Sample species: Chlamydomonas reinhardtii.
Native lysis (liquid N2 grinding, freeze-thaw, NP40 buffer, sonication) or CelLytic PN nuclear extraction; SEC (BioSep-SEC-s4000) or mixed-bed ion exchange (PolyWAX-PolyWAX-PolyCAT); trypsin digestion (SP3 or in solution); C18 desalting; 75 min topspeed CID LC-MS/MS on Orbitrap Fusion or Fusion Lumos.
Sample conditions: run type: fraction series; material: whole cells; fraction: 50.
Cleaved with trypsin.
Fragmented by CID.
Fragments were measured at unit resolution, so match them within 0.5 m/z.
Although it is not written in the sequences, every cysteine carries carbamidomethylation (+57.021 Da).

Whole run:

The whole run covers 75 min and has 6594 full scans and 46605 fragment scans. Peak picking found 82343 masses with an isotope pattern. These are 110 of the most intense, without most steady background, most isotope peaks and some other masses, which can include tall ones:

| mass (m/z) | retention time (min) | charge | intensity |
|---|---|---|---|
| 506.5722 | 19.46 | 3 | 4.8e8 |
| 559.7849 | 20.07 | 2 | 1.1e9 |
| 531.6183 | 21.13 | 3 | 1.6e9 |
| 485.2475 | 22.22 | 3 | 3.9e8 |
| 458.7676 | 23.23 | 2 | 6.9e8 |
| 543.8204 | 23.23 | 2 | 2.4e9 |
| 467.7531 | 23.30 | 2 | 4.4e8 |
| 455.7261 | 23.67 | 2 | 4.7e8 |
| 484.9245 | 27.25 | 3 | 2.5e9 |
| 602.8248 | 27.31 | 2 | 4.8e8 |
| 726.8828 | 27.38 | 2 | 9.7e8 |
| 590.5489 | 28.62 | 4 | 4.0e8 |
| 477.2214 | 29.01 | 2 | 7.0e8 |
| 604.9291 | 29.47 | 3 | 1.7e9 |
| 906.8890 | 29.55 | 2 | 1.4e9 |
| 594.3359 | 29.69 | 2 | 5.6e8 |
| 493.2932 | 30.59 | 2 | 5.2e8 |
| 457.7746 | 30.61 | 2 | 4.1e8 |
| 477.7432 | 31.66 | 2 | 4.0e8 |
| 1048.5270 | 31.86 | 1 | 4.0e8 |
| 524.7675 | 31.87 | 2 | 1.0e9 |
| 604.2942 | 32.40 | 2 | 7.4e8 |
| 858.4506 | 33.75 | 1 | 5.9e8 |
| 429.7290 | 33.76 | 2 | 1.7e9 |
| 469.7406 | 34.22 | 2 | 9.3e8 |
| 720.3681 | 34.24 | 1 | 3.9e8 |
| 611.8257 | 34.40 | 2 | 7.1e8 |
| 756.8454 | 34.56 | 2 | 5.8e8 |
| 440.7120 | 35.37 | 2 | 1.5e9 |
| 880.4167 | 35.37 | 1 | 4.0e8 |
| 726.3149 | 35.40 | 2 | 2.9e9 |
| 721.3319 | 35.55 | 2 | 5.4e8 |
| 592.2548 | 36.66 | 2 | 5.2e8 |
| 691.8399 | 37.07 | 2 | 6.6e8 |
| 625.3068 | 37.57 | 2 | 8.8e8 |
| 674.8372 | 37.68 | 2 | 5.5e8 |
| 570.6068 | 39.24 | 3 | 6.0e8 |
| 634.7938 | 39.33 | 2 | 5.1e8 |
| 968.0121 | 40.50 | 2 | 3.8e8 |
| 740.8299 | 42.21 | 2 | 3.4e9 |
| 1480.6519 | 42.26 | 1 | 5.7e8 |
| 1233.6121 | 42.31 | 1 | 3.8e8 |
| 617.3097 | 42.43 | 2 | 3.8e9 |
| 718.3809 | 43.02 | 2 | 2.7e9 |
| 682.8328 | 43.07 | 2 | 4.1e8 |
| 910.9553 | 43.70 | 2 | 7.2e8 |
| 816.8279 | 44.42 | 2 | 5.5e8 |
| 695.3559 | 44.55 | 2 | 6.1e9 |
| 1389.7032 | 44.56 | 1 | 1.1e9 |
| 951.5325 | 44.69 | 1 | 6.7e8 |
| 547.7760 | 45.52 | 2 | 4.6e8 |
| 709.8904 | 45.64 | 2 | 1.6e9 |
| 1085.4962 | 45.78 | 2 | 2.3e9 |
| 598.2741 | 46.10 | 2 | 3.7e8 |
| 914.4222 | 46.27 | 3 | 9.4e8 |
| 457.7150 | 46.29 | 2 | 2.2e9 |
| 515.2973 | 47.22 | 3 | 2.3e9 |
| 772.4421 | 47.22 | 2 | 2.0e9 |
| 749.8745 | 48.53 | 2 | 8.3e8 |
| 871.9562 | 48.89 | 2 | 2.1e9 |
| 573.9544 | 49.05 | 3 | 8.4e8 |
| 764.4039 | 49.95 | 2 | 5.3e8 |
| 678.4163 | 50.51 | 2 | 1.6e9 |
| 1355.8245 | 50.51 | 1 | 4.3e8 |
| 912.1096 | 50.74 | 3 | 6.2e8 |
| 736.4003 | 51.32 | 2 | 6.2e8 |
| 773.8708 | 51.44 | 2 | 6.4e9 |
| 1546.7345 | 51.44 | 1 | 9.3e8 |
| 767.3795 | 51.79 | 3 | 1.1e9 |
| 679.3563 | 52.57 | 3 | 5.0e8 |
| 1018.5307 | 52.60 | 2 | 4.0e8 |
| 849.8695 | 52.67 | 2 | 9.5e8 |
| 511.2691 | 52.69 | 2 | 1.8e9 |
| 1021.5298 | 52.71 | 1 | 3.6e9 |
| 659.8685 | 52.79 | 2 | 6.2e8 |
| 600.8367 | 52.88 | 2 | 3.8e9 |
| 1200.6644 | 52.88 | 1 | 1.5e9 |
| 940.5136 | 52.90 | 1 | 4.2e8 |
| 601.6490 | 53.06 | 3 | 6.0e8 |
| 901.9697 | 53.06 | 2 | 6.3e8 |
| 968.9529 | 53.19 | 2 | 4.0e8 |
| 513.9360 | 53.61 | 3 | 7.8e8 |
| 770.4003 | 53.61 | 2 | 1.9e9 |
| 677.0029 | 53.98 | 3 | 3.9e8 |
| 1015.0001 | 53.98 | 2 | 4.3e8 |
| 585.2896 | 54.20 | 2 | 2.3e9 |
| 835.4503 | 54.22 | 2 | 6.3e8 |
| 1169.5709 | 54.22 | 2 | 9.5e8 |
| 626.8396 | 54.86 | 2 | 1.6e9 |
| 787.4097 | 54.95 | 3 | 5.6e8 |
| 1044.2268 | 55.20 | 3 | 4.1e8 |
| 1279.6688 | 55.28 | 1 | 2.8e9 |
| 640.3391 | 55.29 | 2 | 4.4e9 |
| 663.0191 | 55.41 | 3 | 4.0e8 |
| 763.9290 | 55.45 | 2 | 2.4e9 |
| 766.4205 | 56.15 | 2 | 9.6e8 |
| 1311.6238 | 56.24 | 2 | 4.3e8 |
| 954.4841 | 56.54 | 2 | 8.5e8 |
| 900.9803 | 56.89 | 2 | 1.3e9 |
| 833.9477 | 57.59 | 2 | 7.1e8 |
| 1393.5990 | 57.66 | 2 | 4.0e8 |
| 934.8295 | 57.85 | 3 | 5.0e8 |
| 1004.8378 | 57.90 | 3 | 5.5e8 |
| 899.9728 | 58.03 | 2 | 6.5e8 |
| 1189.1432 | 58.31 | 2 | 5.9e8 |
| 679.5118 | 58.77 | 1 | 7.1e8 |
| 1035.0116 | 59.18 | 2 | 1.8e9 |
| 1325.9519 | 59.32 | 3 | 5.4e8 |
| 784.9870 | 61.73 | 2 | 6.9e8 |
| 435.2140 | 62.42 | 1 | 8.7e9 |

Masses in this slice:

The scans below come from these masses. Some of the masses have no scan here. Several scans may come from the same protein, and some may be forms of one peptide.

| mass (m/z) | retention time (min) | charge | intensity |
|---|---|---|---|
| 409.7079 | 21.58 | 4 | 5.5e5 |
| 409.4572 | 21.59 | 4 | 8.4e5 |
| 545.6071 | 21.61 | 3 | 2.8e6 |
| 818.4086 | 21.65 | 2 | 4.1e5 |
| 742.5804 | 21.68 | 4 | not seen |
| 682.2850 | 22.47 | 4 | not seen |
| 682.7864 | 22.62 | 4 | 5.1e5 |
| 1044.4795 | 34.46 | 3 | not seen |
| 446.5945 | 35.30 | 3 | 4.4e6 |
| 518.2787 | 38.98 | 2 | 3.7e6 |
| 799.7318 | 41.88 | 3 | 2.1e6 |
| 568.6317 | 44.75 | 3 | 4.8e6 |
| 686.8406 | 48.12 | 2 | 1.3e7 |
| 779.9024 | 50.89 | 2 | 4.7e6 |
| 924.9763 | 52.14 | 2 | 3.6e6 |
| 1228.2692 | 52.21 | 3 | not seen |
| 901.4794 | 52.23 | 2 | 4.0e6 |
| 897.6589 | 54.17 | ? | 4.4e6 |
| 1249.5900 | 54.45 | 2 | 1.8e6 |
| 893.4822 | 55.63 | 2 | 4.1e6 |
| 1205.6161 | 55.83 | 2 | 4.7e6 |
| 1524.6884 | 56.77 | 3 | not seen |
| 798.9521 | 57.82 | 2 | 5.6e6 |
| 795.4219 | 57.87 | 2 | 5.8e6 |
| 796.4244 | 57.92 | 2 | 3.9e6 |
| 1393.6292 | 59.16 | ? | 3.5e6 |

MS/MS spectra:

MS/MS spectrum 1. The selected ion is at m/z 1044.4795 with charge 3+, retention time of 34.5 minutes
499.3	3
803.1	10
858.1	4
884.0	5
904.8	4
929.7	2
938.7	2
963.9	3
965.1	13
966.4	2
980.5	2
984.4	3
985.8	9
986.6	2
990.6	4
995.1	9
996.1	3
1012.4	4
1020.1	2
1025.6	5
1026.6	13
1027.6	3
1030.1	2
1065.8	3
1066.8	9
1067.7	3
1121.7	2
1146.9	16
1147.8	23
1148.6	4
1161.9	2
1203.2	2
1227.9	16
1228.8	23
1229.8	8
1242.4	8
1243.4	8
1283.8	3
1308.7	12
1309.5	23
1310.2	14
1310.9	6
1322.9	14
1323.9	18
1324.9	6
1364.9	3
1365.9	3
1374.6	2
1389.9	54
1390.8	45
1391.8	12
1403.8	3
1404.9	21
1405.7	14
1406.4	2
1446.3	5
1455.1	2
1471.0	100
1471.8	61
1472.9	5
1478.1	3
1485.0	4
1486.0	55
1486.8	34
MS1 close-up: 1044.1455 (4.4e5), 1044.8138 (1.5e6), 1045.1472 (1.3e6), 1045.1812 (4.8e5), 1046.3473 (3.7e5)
Peaks accounted for: none made
Putative peptide: unassigned

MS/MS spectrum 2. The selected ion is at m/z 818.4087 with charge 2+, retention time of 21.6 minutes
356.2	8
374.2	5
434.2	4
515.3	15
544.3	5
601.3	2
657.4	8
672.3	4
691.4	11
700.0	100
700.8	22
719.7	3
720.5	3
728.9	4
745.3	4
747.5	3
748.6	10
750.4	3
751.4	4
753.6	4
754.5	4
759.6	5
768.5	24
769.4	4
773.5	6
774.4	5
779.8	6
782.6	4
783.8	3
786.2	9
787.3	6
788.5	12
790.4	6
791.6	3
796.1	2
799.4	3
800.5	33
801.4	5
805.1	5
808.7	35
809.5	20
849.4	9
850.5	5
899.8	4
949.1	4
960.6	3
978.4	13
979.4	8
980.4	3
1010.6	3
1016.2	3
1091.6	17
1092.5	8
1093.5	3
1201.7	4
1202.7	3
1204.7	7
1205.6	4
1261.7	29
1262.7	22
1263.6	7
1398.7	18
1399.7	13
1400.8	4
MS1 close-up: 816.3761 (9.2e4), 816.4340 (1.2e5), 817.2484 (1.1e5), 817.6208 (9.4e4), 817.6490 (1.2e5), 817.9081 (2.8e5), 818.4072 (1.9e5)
Peaks accounted for:
mz,ion
434.2,y4
849.4,y8
978.4,y9 +E
1091.6,y10 +L
1204.7,y11 +L
1261.7,y12 +G
1398.7,y13 +H
700.0,y13++
374.2,b3 +VHH
544.3,b5 +GL
657.4,b6 +L
1201.7,b11
356.2,b3-H2O
768.5,y14++ or b7-H2O
808.7,prec-H2O++
850.5,y8 isotope
979.4,y9 isotope
1092.5,y10 isotope
1202.7,b11 isotope
1205.6,y11 isotope
1262.7,y12 isotope
1399.7,y13 isotope
Putative peptide: VHHGLLETNAEGMAR isolated at M+1 (confidence 99%)

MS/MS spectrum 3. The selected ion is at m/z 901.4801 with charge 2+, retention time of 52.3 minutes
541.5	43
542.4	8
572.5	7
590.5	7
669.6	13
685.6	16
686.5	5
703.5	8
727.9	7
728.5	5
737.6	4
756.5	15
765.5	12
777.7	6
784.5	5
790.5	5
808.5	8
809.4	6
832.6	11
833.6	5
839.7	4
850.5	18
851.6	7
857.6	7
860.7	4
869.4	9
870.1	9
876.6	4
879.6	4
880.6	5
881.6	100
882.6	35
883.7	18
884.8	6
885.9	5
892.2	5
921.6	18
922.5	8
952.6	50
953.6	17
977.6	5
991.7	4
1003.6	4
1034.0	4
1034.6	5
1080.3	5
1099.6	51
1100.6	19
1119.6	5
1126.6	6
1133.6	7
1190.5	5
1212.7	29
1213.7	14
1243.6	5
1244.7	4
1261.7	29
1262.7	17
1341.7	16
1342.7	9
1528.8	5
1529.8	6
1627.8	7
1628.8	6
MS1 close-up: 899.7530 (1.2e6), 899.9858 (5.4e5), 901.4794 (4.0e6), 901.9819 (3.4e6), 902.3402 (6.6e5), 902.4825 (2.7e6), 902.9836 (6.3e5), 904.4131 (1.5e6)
Peaks accounted for:
mz,ion
541.5,y5
669.6,y6 +Q
784.5,y7 +D
881.6,y8 +P
952.6,y9 +A
1099.6,y10 +M[+15.9949]
1212.7,y11 +I
777.7,y14++ +VLE
590.5,b5
703.5,b6 +I
850.5,b7 +M[+15.9949]
921.6,b8 +A
1133.6,b10 +PD
1261.7,b11 +Q
1528.8,b14 +PGL
1627.8,b15 +V
572.5,b5-H2O
832.6,b7-H2O
1243.6,b11-H2O
1341.7,y12 or b12-NH3
542.4,y5 isotope
833.6,b7-H2O isotope
851.6,b7 isotope
882.6,y8 isotope
922.5,b8 isotope
953.6,y9 isotope
1100.6,y10 isotope
1213.7,y11 isotope
1262.7,b11 isotope
1529.8,b14 isotope
1628.8,b15 isotope
Putative peptide: FTVLEIM[+15.9949]APDQPGLVR (confidence 99%)

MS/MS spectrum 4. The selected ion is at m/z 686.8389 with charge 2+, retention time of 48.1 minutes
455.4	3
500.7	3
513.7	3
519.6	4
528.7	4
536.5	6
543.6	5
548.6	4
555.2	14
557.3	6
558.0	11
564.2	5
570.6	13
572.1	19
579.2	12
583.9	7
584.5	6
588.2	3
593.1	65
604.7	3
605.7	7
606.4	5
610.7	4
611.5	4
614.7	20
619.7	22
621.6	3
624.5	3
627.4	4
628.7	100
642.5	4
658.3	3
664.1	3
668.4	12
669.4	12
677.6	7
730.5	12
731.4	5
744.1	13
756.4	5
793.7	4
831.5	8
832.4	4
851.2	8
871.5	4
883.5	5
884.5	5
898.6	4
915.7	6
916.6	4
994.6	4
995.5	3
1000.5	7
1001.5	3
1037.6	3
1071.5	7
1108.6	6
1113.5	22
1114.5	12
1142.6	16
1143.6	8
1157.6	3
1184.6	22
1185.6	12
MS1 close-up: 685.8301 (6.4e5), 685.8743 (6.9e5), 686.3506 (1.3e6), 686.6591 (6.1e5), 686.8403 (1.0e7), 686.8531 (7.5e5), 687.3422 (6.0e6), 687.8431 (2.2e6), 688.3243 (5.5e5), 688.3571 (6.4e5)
Peaks accounted for:
mz,ion
627.4,b6
756.4,b7 +E
871.5,b8 +D
1000.5,b9 +E
1113.5,b10 +I
1184.6,b11 +A
593.1,b11++
628.7,b12++ +A
1001.5,b9 isotope
1114.5,b10 isotope
1185.6,b11 isotope
Putative peptide: FSAHLAEDEIAAV (confidence 90%)

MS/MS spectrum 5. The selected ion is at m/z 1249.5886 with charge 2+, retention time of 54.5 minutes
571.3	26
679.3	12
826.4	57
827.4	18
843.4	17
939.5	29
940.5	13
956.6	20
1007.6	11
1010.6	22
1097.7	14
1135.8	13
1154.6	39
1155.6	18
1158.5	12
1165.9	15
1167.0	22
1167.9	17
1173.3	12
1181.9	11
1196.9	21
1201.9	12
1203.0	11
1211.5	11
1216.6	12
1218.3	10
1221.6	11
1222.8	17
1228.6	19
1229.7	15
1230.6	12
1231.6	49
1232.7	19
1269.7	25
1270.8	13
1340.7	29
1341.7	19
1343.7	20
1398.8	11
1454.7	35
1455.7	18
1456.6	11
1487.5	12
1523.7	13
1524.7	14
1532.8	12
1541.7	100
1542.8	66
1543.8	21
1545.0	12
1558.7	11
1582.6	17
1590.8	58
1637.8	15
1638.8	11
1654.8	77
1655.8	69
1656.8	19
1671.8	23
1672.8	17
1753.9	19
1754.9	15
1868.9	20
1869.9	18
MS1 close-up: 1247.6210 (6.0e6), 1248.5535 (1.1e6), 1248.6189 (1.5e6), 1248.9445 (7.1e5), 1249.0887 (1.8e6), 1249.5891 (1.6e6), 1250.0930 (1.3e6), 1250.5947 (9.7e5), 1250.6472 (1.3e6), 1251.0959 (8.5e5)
Peaks accounted for:
mz,ion
679.3,y6
826.4,y7 +F
1010.6,y9 +AI
1097.7,y10 +S
1154.6,y11 +G
1269.7,y12 +D
1340.7,y13 +A
1454.7,y14 +N
1541.7,y15 +S
1654.8,y16 +L
1753.9,y17 +V
1868.9,y18 +D
1135.8,y21++ +CQL
843.4,b7
956.6,b8 +L
1228.6,b11 +SNA
1343.7,b12 +D
1558.7,b15 +GSA
1671.8,b16 +I
1523.7,y15-H2O
1524.7,y15-NH3
1637.8,y16-NH3
1211.5,b11-NH3
939.5,y8 or b8-NH3
827.4,y7 isotope
1155.6,y11 isotope
1229.7,b11 isotope
1270.8,y12 isotope
1341.7,y13 isotope
1455.7,y14 isotope
1542.8,y15 isotope
1638.8,y16-NH3 isotope
1655.8,y16 isotope
1672.8,b16 isotope
1754.9,y17 isotope
1869.9,y18 isotope
Putative peptide: INCQLDVLSNADGSAIFEMGNTK isolated at M+1 (confidence 99%)

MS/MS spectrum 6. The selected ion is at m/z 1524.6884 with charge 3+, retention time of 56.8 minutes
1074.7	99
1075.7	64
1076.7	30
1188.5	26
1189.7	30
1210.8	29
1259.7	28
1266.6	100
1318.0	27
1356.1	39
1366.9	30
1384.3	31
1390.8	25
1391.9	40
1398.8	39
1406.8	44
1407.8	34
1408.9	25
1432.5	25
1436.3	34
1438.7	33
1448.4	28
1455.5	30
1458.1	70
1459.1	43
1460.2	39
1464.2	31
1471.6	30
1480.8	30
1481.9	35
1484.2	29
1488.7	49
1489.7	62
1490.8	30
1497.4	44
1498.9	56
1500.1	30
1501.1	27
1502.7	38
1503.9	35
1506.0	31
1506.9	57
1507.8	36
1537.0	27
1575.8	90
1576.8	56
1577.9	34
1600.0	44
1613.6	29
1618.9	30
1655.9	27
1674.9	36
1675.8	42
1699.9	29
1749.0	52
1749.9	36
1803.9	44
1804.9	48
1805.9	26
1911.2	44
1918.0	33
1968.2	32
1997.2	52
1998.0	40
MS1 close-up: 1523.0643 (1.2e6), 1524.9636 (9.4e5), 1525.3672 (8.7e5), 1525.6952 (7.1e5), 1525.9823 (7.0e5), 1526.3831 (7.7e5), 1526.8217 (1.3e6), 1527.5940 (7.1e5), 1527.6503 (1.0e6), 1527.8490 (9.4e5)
Peaks accounted for:
mz,ion
1074.7,y9
1259.7,y11 +AN
1489.7,y13 +N[+0.9840]D
1576.8,y14 +S
1675.8,y15 +V
1804.9,y16 +E
1918.0,y17 +I
1537.0,y27++
1911.2,y34++
1968.2,y35++ +I
1448.4,b25++
1749.0,b31++
1318.0,b23-H2O++
1075.7,y9 isotope
1490.8,y13 isotope
1577.9,y14 isotope
1805.9,y16 isotope
Putative peptide: LEDFMIM[+15.9949]CGPSEAEHQTSWVCGAIEVSN[+0.9840]DANPDFTQVVIR isolated at M+2 (confidence 40%); else LEDFMIM[+15.9949]CGPSEAEHQTSWVCGAIEVSNDAN[+0.9840]PDFTQVVIR isolated at M+2 (confidence 15%); else LEDFMIM[+15.9949]CGPSEAEHQTSWVCGAIEVSNDANPDFTQVVIR isolated at M+3 (confidence 15%); else LEDFMIM[+15.9949]CGPSEAEHQ[+0.9840]TSWVCGAIEVSNDANPDFTQVVIR isolated at M+2 (confidence 10%); else anything else (confidence 20%)
A deamidated peptide is hard to tell from a heavier isotope of the unmodified one.

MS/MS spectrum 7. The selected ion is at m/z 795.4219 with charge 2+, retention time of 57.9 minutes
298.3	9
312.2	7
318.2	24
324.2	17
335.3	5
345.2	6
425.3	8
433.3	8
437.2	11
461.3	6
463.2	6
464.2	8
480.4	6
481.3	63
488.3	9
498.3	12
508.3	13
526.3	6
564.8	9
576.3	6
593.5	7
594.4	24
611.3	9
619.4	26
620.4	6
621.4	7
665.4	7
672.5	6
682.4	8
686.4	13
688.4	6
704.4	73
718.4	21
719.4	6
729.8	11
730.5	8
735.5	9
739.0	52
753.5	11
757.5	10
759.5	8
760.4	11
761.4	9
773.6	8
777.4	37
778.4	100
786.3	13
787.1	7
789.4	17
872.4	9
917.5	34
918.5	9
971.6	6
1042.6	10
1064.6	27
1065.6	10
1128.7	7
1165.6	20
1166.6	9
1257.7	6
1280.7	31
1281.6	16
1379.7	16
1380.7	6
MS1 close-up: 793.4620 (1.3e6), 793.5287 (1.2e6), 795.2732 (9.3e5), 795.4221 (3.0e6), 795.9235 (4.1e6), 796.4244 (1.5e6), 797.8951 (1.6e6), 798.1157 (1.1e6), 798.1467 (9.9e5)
Peaks accounted for:
mz,ion
488.3,y4
619.4,y5 +M
718.4,y6 +V
789.4,y7 +A
917.5,y8 +Q
1064.6,y9 +F
1165.6,y10 +T
1280.7,y11 +D
1379.7,y12 +V
739.0,y13++ +P
425.3,b4
526.3,b5 +T
872.4,b8 +FQA
971.6,b9 +V
508.3,b5-H2O
498.3,a5
773.6,a7
786.3,prec-H2O++
620.4,y5 isotope
719.4,y6 isotope
918.5,y8 isotope
1065.6,y9 isotope
1166.6,y10 isotope
1281.6,y11 isotope
1380.7,y12 isotope
Putative peptide: LPVDTFQAVMELAR (confidence 99%)

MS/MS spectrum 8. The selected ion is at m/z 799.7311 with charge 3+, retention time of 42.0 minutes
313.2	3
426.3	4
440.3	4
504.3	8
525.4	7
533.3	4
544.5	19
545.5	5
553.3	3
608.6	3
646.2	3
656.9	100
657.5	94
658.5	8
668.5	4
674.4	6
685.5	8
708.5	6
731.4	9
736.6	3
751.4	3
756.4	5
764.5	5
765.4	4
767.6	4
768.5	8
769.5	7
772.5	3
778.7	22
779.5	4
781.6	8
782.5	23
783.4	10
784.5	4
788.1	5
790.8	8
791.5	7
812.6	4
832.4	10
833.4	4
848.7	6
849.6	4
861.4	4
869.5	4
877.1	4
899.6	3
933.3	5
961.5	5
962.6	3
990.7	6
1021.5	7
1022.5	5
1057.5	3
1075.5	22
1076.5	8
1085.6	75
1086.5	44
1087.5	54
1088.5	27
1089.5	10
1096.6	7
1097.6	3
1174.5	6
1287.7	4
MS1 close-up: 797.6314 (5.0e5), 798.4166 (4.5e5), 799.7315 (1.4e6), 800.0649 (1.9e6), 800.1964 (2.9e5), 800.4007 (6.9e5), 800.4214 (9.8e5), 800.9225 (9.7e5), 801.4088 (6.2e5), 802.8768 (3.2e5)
Peaks accounted for:
mz,ion
1087.5,y9
544.5,y9++
608.6,y10++ +K
656.9,y11++ +P
812.6,y14++ +PVD
533.3,b4
646.2,b5 +L
1085.6,b9
756.4,b6-H2O
1086.5,b9 isotope
1088.5,y9 isotope
Putative peptide: [+42.0106]-M[+15.9949]EVDLKPVDPKPEGQELCVR (confidence 90%)

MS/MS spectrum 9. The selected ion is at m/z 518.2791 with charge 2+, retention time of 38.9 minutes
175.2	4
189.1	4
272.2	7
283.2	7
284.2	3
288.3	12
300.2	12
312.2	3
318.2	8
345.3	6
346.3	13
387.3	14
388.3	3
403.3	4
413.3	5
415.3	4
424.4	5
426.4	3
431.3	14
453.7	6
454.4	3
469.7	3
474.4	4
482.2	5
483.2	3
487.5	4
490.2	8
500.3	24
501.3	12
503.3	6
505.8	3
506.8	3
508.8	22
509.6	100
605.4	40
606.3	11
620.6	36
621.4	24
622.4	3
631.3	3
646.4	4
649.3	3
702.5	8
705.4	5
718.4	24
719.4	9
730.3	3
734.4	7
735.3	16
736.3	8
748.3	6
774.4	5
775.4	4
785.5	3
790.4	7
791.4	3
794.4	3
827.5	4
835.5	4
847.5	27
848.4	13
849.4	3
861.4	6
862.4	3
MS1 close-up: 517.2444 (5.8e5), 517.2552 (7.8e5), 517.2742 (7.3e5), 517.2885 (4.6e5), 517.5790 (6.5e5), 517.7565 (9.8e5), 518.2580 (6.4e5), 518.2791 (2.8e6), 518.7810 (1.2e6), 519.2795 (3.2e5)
Peaks accounted for:
mz,ion
175.2,y1 +R
288.3,y2 +I
387.3,y3 +V
605.4,y5 +SM
718.4,y6 +L
847.5,y7 +E
189.1,b2 +ST
318.2,b3 +E
431.3,b4 +L
649.3,b6 +SM
748.3,b7 +V
861.4,b8 +I
300.2,b3-H2O
413.3,b4-H2O
631.3,b6-H2O
730.3,b7-H2O
500.3,b5-H2O or y4-H2O
509.6,prec-H2O++
388.3,y3 isotope
606.3,y5 isotope
719.4,y6 isotope
848.4,y7 isotope
862.4,b8 isotope
Putative peptide: STELSMVIR (confidence 99%)

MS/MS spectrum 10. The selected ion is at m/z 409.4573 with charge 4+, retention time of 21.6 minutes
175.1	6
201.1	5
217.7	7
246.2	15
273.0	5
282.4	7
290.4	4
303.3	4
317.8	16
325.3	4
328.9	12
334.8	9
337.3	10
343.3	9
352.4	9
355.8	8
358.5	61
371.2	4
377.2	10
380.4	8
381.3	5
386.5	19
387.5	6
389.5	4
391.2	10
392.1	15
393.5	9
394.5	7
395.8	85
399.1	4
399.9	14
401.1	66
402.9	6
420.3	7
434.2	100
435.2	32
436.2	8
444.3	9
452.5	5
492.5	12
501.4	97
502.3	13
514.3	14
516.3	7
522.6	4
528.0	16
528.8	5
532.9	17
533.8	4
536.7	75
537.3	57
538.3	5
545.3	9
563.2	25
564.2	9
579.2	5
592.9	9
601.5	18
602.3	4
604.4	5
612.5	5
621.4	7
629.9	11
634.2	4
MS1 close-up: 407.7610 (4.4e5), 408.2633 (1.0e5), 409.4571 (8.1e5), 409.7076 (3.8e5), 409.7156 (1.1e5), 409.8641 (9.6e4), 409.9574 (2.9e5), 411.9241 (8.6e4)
Peaks accounted for:
mz,ion
175.1,y1 +R
246.2,y2 +A
377.2,y3 +M
434.2,y4 +G
563.2,y5 +E
634.2,y6 +A
317.8,y6++
444.3,b8++
501.4,b9++ +N
334.8,b9+++
536.7,b10++ +A
358.5,b10+++
601.5,b11++ +E
629.9,b12++ +G
545.3,y5-H2O
492.5,b9-H2O++
528.0,b10-H2O++
435.2,y4 isotope
564.2,y5 isotope
Putative peptide: VHHGLLETNAEGMAR (confidence 99%)

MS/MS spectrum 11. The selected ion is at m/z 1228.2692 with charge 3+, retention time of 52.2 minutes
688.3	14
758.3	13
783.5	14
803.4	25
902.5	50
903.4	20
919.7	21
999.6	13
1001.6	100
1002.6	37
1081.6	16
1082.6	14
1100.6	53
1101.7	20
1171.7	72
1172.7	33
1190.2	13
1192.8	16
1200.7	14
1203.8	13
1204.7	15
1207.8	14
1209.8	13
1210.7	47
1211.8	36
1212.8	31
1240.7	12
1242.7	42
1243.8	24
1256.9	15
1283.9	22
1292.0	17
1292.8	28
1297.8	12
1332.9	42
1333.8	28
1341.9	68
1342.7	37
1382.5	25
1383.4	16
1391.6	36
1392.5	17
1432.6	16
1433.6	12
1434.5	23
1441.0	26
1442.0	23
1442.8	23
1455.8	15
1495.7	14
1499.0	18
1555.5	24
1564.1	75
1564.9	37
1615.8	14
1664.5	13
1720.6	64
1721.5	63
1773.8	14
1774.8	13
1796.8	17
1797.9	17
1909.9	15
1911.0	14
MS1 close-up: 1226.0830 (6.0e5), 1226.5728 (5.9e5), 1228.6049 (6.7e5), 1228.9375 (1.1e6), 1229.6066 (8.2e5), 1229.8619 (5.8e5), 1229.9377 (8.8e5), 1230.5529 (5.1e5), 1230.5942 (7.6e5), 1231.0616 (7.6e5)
Peaks accounted for:
mz,ion
688.3,y6
803.4,y7 +D
902.5,y8 +V
1001.6,y9 +V
1100.6,y10 +V
1171.7,y11 +A
1242.7,y12 +A
1455.8,y14 +NV
1615.8,y15 +C
1773.8,y17 +GT
1564.1,y29++
1204.7,y34+++
1796.8,b17
1909.9,b18 +L
1256.9,b24++
1292.0,b25++ +A
1391.6,b27++ +VV
1441.0,b28++ +V
1555.5,b30++ +DN
1720.6,b33++ +QSD
1332.9,b26-H2O++
1382.5,b27-H2O++
1240.7,a12
1341.9,b26++ or y13
903.4,y8 isotope
1002.6,y9 isotope
1101.7,y10 isotope
1243.8,y12 isotope
1774.8,y17 isotope
1797.9,b17 isotope
1911.0,b18 isotope
Putative peptide: AGEVSLPYPKPEANDLDLGTCNVAAVVVDNQSDPK (confidence 99%)

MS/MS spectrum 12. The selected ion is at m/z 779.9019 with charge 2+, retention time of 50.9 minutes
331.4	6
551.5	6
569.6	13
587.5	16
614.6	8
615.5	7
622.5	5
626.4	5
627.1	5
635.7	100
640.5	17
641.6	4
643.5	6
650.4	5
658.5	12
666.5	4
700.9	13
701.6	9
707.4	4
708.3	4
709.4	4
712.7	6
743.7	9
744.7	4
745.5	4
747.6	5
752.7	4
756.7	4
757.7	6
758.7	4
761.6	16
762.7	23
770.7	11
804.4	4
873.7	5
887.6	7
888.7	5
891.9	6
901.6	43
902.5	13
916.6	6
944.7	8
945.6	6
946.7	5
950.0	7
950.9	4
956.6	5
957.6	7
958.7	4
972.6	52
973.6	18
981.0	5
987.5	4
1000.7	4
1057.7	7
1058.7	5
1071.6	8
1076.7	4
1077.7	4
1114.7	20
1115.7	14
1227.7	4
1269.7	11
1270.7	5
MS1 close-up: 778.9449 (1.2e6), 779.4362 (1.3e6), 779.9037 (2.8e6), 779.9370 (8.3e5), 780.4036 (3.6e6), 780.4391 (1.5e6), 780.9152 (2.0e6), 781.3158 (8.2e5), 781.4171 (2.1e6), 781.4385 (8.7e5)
Peaks accounted for:
mz,ion
804.4,y7
901.6,y8 +P
972.6,y9 +A
1071.6,y10 +V
1269.7,y12 +PT
635.7,y12++
700.9,y13++ +M
587.5,b6
658.5,b7 +A
1000.7,b10 +PNM
569.6,b6-H2O
640.5,b7-H2O
770.7,prec-H2O++
641.6,b7-H2O isotope
902.5,y8 isotope
973.6,y9 isotope
1270.7,y12 isotope
Putative peptide: GTMPTVAPNMDALLK (confidence 99%)

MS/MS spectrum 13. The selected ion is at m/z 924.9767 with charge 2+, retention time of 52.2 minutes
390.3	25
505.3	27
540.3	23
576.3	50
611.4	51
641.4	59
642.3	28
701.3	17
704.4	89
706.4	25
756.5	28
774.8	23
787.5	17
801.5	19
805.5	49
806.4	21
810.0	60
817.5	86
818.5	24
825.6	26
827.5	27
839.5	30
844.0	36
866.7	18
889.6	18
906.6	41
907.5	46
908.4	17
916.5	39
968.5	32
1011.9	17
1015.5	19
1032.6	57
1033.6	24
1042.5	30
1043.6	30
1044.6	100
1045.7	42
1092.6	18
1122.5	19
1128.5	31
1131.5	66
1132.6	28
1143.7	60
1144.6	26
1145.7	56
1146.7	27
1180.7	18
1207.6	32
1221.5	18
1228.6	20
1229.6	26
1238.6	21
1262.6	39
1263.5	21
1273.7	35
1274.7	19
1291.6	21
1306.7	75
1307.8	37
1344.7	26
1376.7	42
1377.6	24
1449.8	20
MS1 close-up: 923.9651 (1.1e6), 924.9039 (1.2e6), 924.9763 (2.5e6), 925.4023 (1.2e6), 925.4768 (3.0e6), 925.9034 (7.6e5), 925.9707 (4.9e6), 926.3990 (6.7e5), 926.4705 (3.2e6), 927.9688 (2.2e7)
Peaks accounted for:
mz,ion
390.3,y4
505.3,y5 +D
576.3,y6 +A
704.4,y7 +Q
817.5,y8 +L
916.5,y9 +V
1044.6,y10 +Q
1143.7,y11 +V
1306.7,y12 +Y
706.4,b6
805.5,b7 +V
1032.6,b9 +QV
1145.7,b10 +L
1273.7,b11 +Q
1344.7,b12 +A
787.5,b7-H2O
1015.5,b9-NH3
806.4,b7 isotope
818.5,y8 isotope
1033.6,b9 isotope
1045.7,y10 isotope
1144.6,y11 isotope
1146.7,b10 isotope
1274.7,b11 isotope
1307.8,y12 isotope
Putative peptide: SQIDVYVQVLQADGGTR (confidence 99%)

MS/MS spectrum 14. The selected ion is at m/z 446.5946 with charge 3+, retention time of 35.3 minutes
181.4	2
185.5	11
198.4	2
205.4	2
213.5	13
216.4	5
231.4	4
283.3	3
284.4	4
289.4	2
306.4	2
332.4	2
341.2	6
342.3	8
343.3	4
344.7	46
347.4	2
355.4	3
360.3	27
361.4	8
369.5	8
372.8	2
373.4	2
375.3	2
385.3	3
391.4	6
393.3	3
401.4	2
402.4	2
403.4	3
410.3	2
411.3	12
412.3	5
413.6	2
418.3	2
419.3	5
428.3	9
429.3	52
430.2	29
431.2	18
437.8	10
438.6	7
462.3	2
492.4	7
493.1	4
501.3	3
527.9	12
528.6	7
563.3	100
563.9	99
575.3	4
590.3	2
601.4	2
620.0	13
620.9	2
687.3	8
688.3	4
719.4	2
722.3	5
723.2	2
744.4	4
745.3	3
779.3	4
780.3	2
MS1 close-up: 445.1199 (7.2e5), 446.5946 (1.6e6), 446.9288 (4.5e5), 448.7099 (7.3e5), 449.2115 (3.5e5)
Peaks accounted for:
mz,ion
375.3,y3 +VTR
492.4,y9++
527.9,y10++ +A
563.3,y11++ +A
620.0,y12++ +L
601.4,b6
428.3,y4-H2O
429.3,y4-NH3
360.3,y7-H2O++
437.8,b9-H2O++
Putative peptide: VLAAVFGPHAVTR (confidence 99%)

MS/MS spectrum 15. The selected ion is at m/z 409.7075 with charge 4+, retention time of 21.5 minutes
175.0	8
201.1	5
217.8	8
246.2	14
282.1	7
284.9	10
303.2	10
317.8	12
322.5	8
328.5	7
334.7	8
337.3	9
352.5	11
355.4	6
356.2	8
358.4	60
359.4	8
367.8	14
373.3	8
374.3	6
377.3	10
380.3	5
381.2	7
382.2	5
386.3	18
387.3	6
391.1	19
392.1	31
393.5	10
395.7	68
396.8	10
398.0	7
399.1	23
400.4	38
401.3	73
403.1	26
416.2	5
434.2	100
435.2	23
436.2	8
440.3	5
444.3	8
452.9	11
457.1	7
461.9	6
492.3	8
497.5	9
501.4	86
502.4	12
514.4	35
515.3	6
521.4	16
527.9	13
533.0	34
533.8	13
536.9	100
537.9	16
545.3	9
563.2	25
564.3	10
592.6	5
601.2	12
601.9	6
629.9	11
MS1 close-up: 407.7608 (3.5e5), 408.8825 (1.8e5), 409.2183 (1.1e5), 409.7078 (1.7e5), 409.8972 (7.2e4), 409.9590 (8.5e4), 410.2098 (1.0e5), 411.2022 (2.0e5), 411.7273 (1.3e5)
Peaks accounted for:
mz,ion
175.0,y1 +R
246.2,y2 +A
377.3,y3 +M
434.2,y4 +G
217.8,y4++
563.2,y5 +E
444.3,b8++
501.4,b9++ +N
536.9,b10++ +A
358.4,b10+++
401.3,b11+++ +E
629.9,b12++ +G
545.3,y5-H2O
356.2,b3-H2O
435.2,y4 isotope
564.3,y5 isotope
Putative peptide: VHHGLLETNAEGMAR isolated at M+1 (confidence 99%)

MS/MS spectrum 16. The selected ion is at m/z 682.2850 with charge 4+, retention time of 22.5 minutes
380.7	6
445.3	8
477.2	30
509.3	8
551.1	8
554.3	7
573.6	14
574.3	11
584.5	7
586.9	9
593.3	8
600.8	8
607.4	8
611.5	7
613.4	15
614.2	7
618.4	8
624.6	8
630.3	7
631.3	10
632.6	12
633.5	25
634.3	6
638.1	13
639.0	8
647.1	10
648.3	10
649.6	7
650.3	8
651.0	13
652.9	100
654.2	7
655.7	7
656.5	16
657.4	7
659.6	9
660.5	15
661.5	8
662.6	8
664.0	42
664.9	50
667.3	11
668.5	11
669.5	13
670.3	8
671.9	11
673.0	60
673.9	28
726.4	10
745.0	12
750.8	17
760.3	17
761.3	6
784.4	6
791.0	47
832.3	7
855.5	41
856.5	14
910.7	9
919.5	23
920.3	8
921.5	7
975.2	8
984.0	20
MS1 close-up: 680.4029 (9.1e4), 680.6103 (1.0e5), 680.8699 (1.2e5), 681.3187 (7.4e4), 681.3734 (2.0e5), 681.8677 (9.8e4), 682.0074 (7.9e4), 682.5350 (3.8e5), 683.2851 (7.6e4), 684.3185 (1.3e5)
Peaks accounted for:
mz,ion
726.4,y12++
791.0,y13++ +E
855.5,y14++ +E
919.5,y15++ +Q
984.0,y16++ +E
656.5,y16+++
750.8,y19+++ +PGE
477.2,b4
574.3,b5 +P
631.3,b6 +G
760.3,b7 +E
380.7,b7++
445.3,b8++ +E
638.1,b11++ +QEE
613.4,b6-H2O or y15+++
761.3,b7 isotope
Putative peptide: HIPEPGEEQEEDTEEEEDEDGRK (confidence 90%)

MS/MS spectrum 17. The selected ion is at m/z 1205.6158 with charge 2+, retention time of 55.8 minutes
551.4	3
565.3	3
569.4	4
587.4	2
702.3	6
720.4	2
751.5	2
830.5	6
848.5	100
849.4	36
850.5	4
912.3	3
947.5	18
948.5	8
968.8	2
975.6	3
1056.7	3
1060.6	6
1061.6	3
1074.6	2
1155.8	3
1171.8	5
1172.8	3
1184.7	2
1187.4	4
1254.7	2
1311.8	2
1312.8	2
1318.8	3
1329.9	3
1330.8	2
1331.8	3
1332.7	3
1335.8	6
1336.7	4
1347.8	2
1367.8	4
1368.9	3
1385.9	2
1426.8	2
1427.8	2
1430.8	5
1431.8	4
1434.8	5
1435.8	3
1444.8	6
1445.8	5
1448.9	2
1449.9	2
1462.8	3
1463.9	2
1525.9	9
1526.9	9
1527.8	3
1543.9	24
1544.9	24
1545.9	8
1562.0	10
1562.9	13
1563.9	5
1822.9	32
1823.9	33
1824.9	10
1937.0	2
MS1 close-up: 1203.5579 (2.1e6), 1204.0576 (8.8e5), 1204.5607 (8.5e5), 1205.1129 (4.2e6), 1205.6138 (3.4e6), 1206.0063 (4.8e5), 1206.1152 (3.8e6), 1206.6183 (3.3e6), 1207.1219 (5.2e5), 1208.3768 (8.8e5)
Peaks accounted for:
mz,ion
565.3,y5
751.5,y7 +GE
848.5,y8 +P
947.5,y9 +V
1060.6,y10 +L
1335.8,y12 +QF
1434.8,y13 +V
1562.9,y14 +Q
1822.9,y16 +PY
968.8,y17++ +L
587.4,b6
975.6,b9 +PYQ
1074.6,b10 +V
1462.8,b13 +QFL
1562.0,b14 +V
1318.8,y12-NH3
569.4,b6-H2O
1056.7,b10-H2O
1184.7,b11-H2O
1331.8,b12-H2O
1444.8,b13-H2O
1543.9,b14-H2O
849.4,y8 isotope
948.5,y9 isotope
1061.6,y10 isotope
1336.7,y12 isotope
1435.8,y13 isotope
1463.9,b13 isotope
1563.9,y14 isotope
1823.9,y16 isotope
Putative peptide: TLSATLPYQVQFLVPGESDTDK isolated at M+1 (confidence 90%)

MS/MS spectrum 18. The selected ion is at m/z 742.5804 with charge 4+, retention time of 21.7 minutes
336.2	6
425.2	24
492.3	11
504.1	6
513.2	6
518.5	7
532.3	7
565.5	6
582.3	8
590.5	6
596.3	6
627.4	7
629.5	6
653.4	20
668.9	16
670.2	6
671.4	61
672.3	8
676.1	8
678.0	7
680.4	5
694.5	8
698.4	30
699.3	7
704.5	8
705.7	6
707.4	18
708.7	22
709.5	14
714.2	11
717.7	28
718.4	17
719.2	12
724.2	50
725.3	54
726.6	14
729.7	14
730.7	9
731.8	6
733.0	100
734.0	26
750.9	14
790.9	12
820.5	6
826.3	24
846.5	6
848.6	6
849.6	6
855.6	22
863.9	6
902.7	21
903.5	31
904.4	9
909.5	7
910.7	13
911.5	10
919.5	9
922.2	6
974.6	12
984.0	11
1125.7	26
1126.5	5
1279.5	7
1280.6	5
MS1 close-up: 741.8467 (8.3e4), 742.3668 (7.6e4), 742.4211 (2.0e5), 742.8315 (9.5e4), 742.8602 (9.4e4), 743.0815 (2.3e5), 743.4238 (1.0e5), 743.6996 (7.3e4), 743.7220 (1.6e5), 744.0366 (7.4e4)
Relative to scan 16, the neutral mass is about 241.18 Da heavier. Shared peaks include that scan's y13++, y15++ and y16++. Moved by the same mass: that scan's b4 to 718.4 (b6 here).
Peaks accounted for:
mz,ion
668.9,y11++
790.9,y13++ +ED
919.5,y15++ +QE
984.0,y16++ +E
1125.7,y19++ +PGE
863.9,y22+++ +IPE
909.5,y23+++ +H
492.3,b4
718.4,b6 +PE
694.5,b12++
707.4,b18+++
903.5,y23-H2O+++
855.6,y14++ or b8-NH3
Putative peptide: LKHIPEPGEEQEEDTEEEEDEDGRK (confidence 99%)

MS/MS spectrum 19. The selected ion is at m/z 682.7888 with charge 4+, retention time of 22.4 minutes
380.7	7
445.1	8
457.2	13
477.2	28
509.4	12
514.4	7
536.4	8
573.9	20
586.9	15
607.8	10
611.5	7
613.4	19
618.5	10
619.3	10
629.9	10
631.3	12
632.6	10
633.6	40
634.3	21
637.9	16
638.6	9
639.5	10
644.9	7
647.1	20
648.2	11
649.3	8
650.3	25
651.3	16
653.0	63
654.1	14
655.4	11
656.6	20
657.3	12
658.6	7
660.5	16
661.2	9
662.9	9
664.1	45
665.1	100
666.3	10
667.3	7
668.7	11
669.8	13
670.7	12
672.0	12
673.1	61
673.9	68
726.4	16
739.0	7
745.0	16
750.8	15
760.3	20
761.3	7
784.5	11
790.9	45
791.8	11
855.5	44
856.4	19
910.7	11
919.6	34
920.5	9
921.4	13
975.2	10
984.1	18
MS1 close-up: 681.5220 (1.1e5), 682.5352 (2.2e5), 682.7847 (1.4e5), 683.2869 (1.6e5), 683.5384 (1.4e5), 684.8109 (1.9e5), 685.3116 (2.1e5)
Peaks accounted for:
mz,ion
668.7,y11++
726.4,y12++ +D
790.9,y13++ +E
855.5,y14++ +E
919.6,y15++ +Q
984.1,y16++ +E
477.2,b4
631.3,b6 +PG
760.3,b7 +E
380.7,b7++
445.1,b8++ +E
509.4,b9++ +Q
573.9,b10++ +E
457.2,y4-H2O
761.3,b7 isotope
Putative peptide: HIPEPGEEQEEDTEEEEDEDGRK isolated at M+2 (confidence 90%)

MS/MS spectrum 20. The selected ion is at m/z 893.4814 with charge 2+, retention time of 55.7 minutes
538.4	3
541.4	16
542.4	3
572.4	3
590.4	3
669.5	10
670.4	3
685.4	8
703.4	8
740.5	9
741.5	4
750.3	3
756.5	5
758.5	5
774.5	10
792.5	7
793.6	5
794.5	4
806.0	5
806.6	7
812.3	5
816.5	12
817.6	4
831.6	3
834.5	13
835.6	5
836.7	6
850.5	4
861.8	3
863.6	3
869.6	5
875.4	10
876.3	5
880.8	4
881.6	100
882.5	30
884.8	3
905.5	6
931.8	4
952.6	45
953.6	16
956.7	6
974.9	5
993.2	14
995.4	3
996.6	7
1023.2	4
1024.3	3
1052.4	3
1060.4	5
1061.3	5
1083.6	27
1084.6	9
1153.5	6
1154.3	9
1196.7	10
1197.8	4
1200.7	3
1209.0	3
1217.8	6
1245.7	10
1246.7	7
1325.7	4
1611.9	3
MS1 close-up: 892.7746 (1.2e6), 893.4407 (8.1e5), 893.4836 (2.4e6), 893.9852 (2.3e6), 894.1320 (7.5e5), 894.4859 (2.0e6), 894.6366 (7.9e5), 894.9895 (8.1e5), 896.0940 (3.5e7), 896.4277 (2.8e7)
Relative to scan 3, this peptide measures about 16.00 Da lighter. Shared peaks include that scan's b5, b6, y5, y6, y8 and y9. Shifted by that mass: that scan's b7 to 834.5, b8 to 905.5, b11 to 1245.7, b15 to 1611.9, y10 to 1083.6.
Peaks accounted for:
mz,ion
541.4,y5
669.5,y6 +Q
881.6,y8 +PD
952.6,y9 +A
1083.6,y10 +M
1196.7,y11 +I
590.4,b5
703.4,b6 +I
834.5,b7 +M
905.5,b8 +A
1245.7,b11 +PDQ
1611.9,b15
863.6,y8-H2O
572.4,b5-H2O
685.4,b6-H2O
816.5,b7-H2O
670.4,y6 isotope
817.6,b7-H2O isotope
835.6,b7 isotope
882.5,y8 isotope
953.6,y9 isotope
1084.6,y10 isotope
1197.8,y11 isotope
1246.7,b11 isotope
Putative peptide: FTVLEIMAPDQPGLVR (confidence 99%)

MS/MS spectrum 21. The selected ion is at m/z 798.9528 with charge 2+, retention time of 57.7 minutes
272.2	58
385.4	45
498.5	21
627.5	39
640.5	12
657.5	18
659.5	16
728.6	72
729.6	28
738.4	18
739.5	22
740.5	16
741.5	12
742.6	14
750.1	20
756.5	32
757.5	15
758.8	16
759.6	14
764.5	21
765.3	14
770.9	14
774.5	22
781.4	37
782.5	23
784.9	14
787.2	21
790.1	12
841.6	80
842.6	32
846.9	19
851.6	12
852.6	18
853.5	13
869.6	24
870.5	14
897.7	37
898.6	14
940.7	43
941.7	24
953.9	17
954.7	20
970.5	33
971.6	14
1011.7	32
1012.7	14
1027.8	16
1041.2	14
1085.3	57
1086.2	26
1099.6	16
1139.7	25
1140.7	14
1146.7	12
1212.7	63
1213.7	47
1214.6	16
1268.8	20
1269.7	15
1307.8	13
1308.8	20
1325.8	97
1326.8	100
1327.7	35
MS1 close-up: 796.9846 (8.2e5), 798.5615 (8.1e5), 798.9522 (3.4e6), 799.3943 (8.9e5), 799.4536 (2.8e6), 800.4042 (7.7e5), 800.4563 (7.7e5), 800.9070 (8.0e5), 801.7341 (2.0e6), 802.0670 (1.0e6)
Peaks accounted for:
mz,ion
272.2,y2 +PR
385.4,y3 +L
498.5,y4 +L
627.5,y5 +E
728.6,y6 +T
841.6,y7 +I
940.7,y8 +V
1011.7,y9 +A
1139.7,y10 +Q
1268.8,y11 +E
657.5,b6
756.5,b7 +V
869.6,b8 +I
970.5,b9 +T
1099.6,b10 +E
1212.7,b11 +L
1325.8,b12 +L
640.5,b6-NH3
851.6,b8-H2O
852.6,b8-NH3
1307.8,b12-H2O
1308.8,b12-NH3
790.1,prec-H2O++
729.6,y6 isotope
757.5,b7 isotope
842.6,y7 isotope
870.5,b8 isotope
941.7,y8 isotope
971.6,b9 isotope
1012.7,y9 isotope
1140.7,y10 isotope
1213.7,b11 isotope
1269.7,y11 isotope
1326.8,b12 isotope
Putative peptide: NTLEQAVITELLPR (confidence 99%)

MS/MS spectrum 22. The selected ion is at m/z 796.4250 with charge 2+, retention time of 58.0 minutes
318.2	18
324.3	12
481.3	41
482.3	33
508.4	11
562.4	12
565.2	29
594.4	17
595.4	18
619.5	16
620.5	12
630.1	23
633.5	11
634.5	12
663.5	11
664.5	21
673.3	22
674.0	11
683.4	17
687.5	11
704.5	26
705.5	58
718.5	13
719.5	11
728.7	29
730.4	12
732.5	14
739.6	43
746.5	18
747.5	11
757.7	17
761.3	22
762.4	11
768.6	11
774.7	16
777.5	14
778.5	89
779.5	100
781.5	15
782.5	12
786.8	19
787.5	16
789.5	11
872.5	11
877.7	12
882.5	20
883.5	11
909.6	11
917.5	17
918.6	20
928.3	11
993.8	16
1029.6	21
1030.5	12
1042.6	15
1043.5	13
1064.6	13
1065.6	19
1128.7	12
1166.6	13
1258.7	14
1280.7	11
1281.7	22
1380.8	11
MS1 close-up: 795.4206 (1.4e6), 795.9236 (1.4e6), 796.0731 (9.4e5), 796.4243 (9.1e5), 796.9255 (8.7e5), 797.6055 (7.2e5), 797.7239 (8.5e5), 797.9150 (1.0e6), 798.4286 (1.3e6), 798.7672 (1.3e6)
Peaks accounted for:
mz,ion
619.5,y5
718.5,y6 +V
789.5,y7 +A
917.5,y8 +Q
1064.6,y9 +F
1280.7,y11 +DT
673.3,b6
872.5,b8 +QA
508.4,b5-H2O
Putative peptide: LPVDTFQAVMELAR isolated at M+2 (confidence 90%)

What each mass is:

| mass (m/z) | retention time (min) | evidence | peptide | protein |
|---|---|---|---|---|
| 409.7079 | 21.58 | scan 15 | VHHGLLETNAEGMAR isolated at M+1 | ACT domain-containing protein (A0A2K3CZS3) |
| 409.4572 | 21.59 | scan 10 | VHHGLLETNAEGMAR | ACT domain-containing protein (A0A2K3CZS3) |
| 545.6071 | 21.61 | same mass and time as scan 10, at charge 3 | VHHGLLETNAEGMAR | ACT domain-containing protein (A0A2K3CZS3) |
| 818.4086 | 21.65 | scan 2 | VHHGLLETNAEGMAR isolated at M+1 | ACT domain-containing protein (A0A2K3CZS3) |
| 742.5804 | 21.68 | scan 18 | LKHIPEPGEEQEEDTEEEEDEDGRK | RING-type domain-containing protein (A0A2K3DB65) |
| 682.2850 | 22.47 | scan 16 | HIPEPGEEQEEDTEEEEDEDGRK | RING-type domain-containing protein (A0A2K3DB65) |
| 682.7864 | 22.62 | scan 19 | HIPEPGEEQEEDTEEEEDEDGRK isolated at M+2 | RING-type domain-containing protein (A0A2K3DB65) |
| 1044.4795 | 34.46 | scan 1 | unlabelled | - |
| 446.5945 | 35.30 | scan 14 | VLAAVFGPHAVTR | Uncharacterized protein (A8J275) |
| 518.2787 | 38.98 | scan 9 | STELSMVIR | Uncharacterized protein (A8J275) |
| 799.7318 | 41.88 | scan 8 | [+42.0106]-M[+15.9949]EVDLKPVDPKPEGQELCVR | RING-type domain-containing protein (A0A2K3DB65) |
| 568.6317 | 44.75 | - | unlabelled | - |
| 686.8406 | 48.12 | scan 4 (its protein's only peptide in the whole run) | FSAHLAEDEIAAV | Ferredoxin thioredoxin reductase alpha chain domain-containing protein (A8JA70) (rests on one peptide) |
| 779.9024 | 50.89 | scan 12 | GTMPTVAPNMDALLK | ACT domain-containing protein (A0A2K3CZS3) |
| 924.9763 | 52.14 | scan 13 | SQIDVYVQVLQADGGTR | Uncharacterized protein (A8J275) |
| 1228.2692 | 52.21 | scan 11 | AGEVSLPYPKPEANDLDLGTCNVAAVVVDNQSDPK | ACT domain-containing protein (A0A2K3CZS3) |
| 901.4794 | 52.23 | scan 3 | FTVLEIM[+15.9949]APDQPGLVR | ACT domain-containing protein (A0A2K3CZS3) |
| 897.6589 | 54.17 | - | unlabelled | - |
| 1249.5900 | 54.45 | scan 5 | INCQLDVLSNADGSAIFEMGNTK isolated at M+1 | Uncharacterized protein (A8J275) |
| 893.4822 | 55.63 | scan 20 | FTVLEIMAPDQPGLVR | ACT domain-containing protein (A0A2K3CZS3) |
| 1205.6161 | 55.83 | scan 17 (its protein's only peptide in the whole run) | TLSATLPYQVQFLVPGESDTDK isolated at M+1 | Ferredoxin thioredoxin reductase alpha chain domain-containing protein (A8JA70) (rests on one peptide) |
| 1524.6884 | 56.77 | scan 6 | LEDFMIM[+15.9949]CGPSEAEHQTSWVCGAIEVSN[+0.9840]DANPDFTQVVIR isolated at M+2 (only a guess) | ACT domain-containing protein (A0A2K3CZS3), if the peptide is right |
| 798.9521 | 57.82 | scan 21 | NTLEQAVITELLPR | Uncharacterized protein (A8J275) |
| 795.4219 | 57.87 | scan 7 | LPVDTFQAVMELAR | Uncharacterized protein (A8J275) |
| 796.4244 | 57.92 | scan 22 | LPVDTFQAVMELAR isolated at M+2 | Uncharacterized protein (A8J275) |
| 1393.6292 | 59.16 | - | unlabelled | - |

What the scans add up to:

- Scans 2, 3, 10, 11, 12, 15 and 20: 4 peptides of ACT domain-containing protein (CHLRE_13g571300v5, A0A2K3CZS3). These scans cover residues 38-88, 101-115 and 267-281 of its 288 residues. Scan 6 may belong here too.
- Scans 4 and 17: 2 peptides of Ferredoxin thioredoxin reductase alpha chain domain-containing protein (CHLRE_16g687294v5, A8JA70). These scans cover residues 76-97 and 101-113 of its 113 residues.
- Scans 5, 7, 9, 13, 14, 21 and 22: 6 peptides of Uncharacterized protein (CHLRE_06g284500v5, A8J275). These scans cover residues 22-57, 92-131 and 201-214 of its 245 residues.
- Scans 8, 16, 18 and 19: 3 peptides of RING-type domain-containing protein (CHLRE_10g451350v5, A0A2K3DB65). These scans cover residues 1-20 and 62-86 of its 108 residues.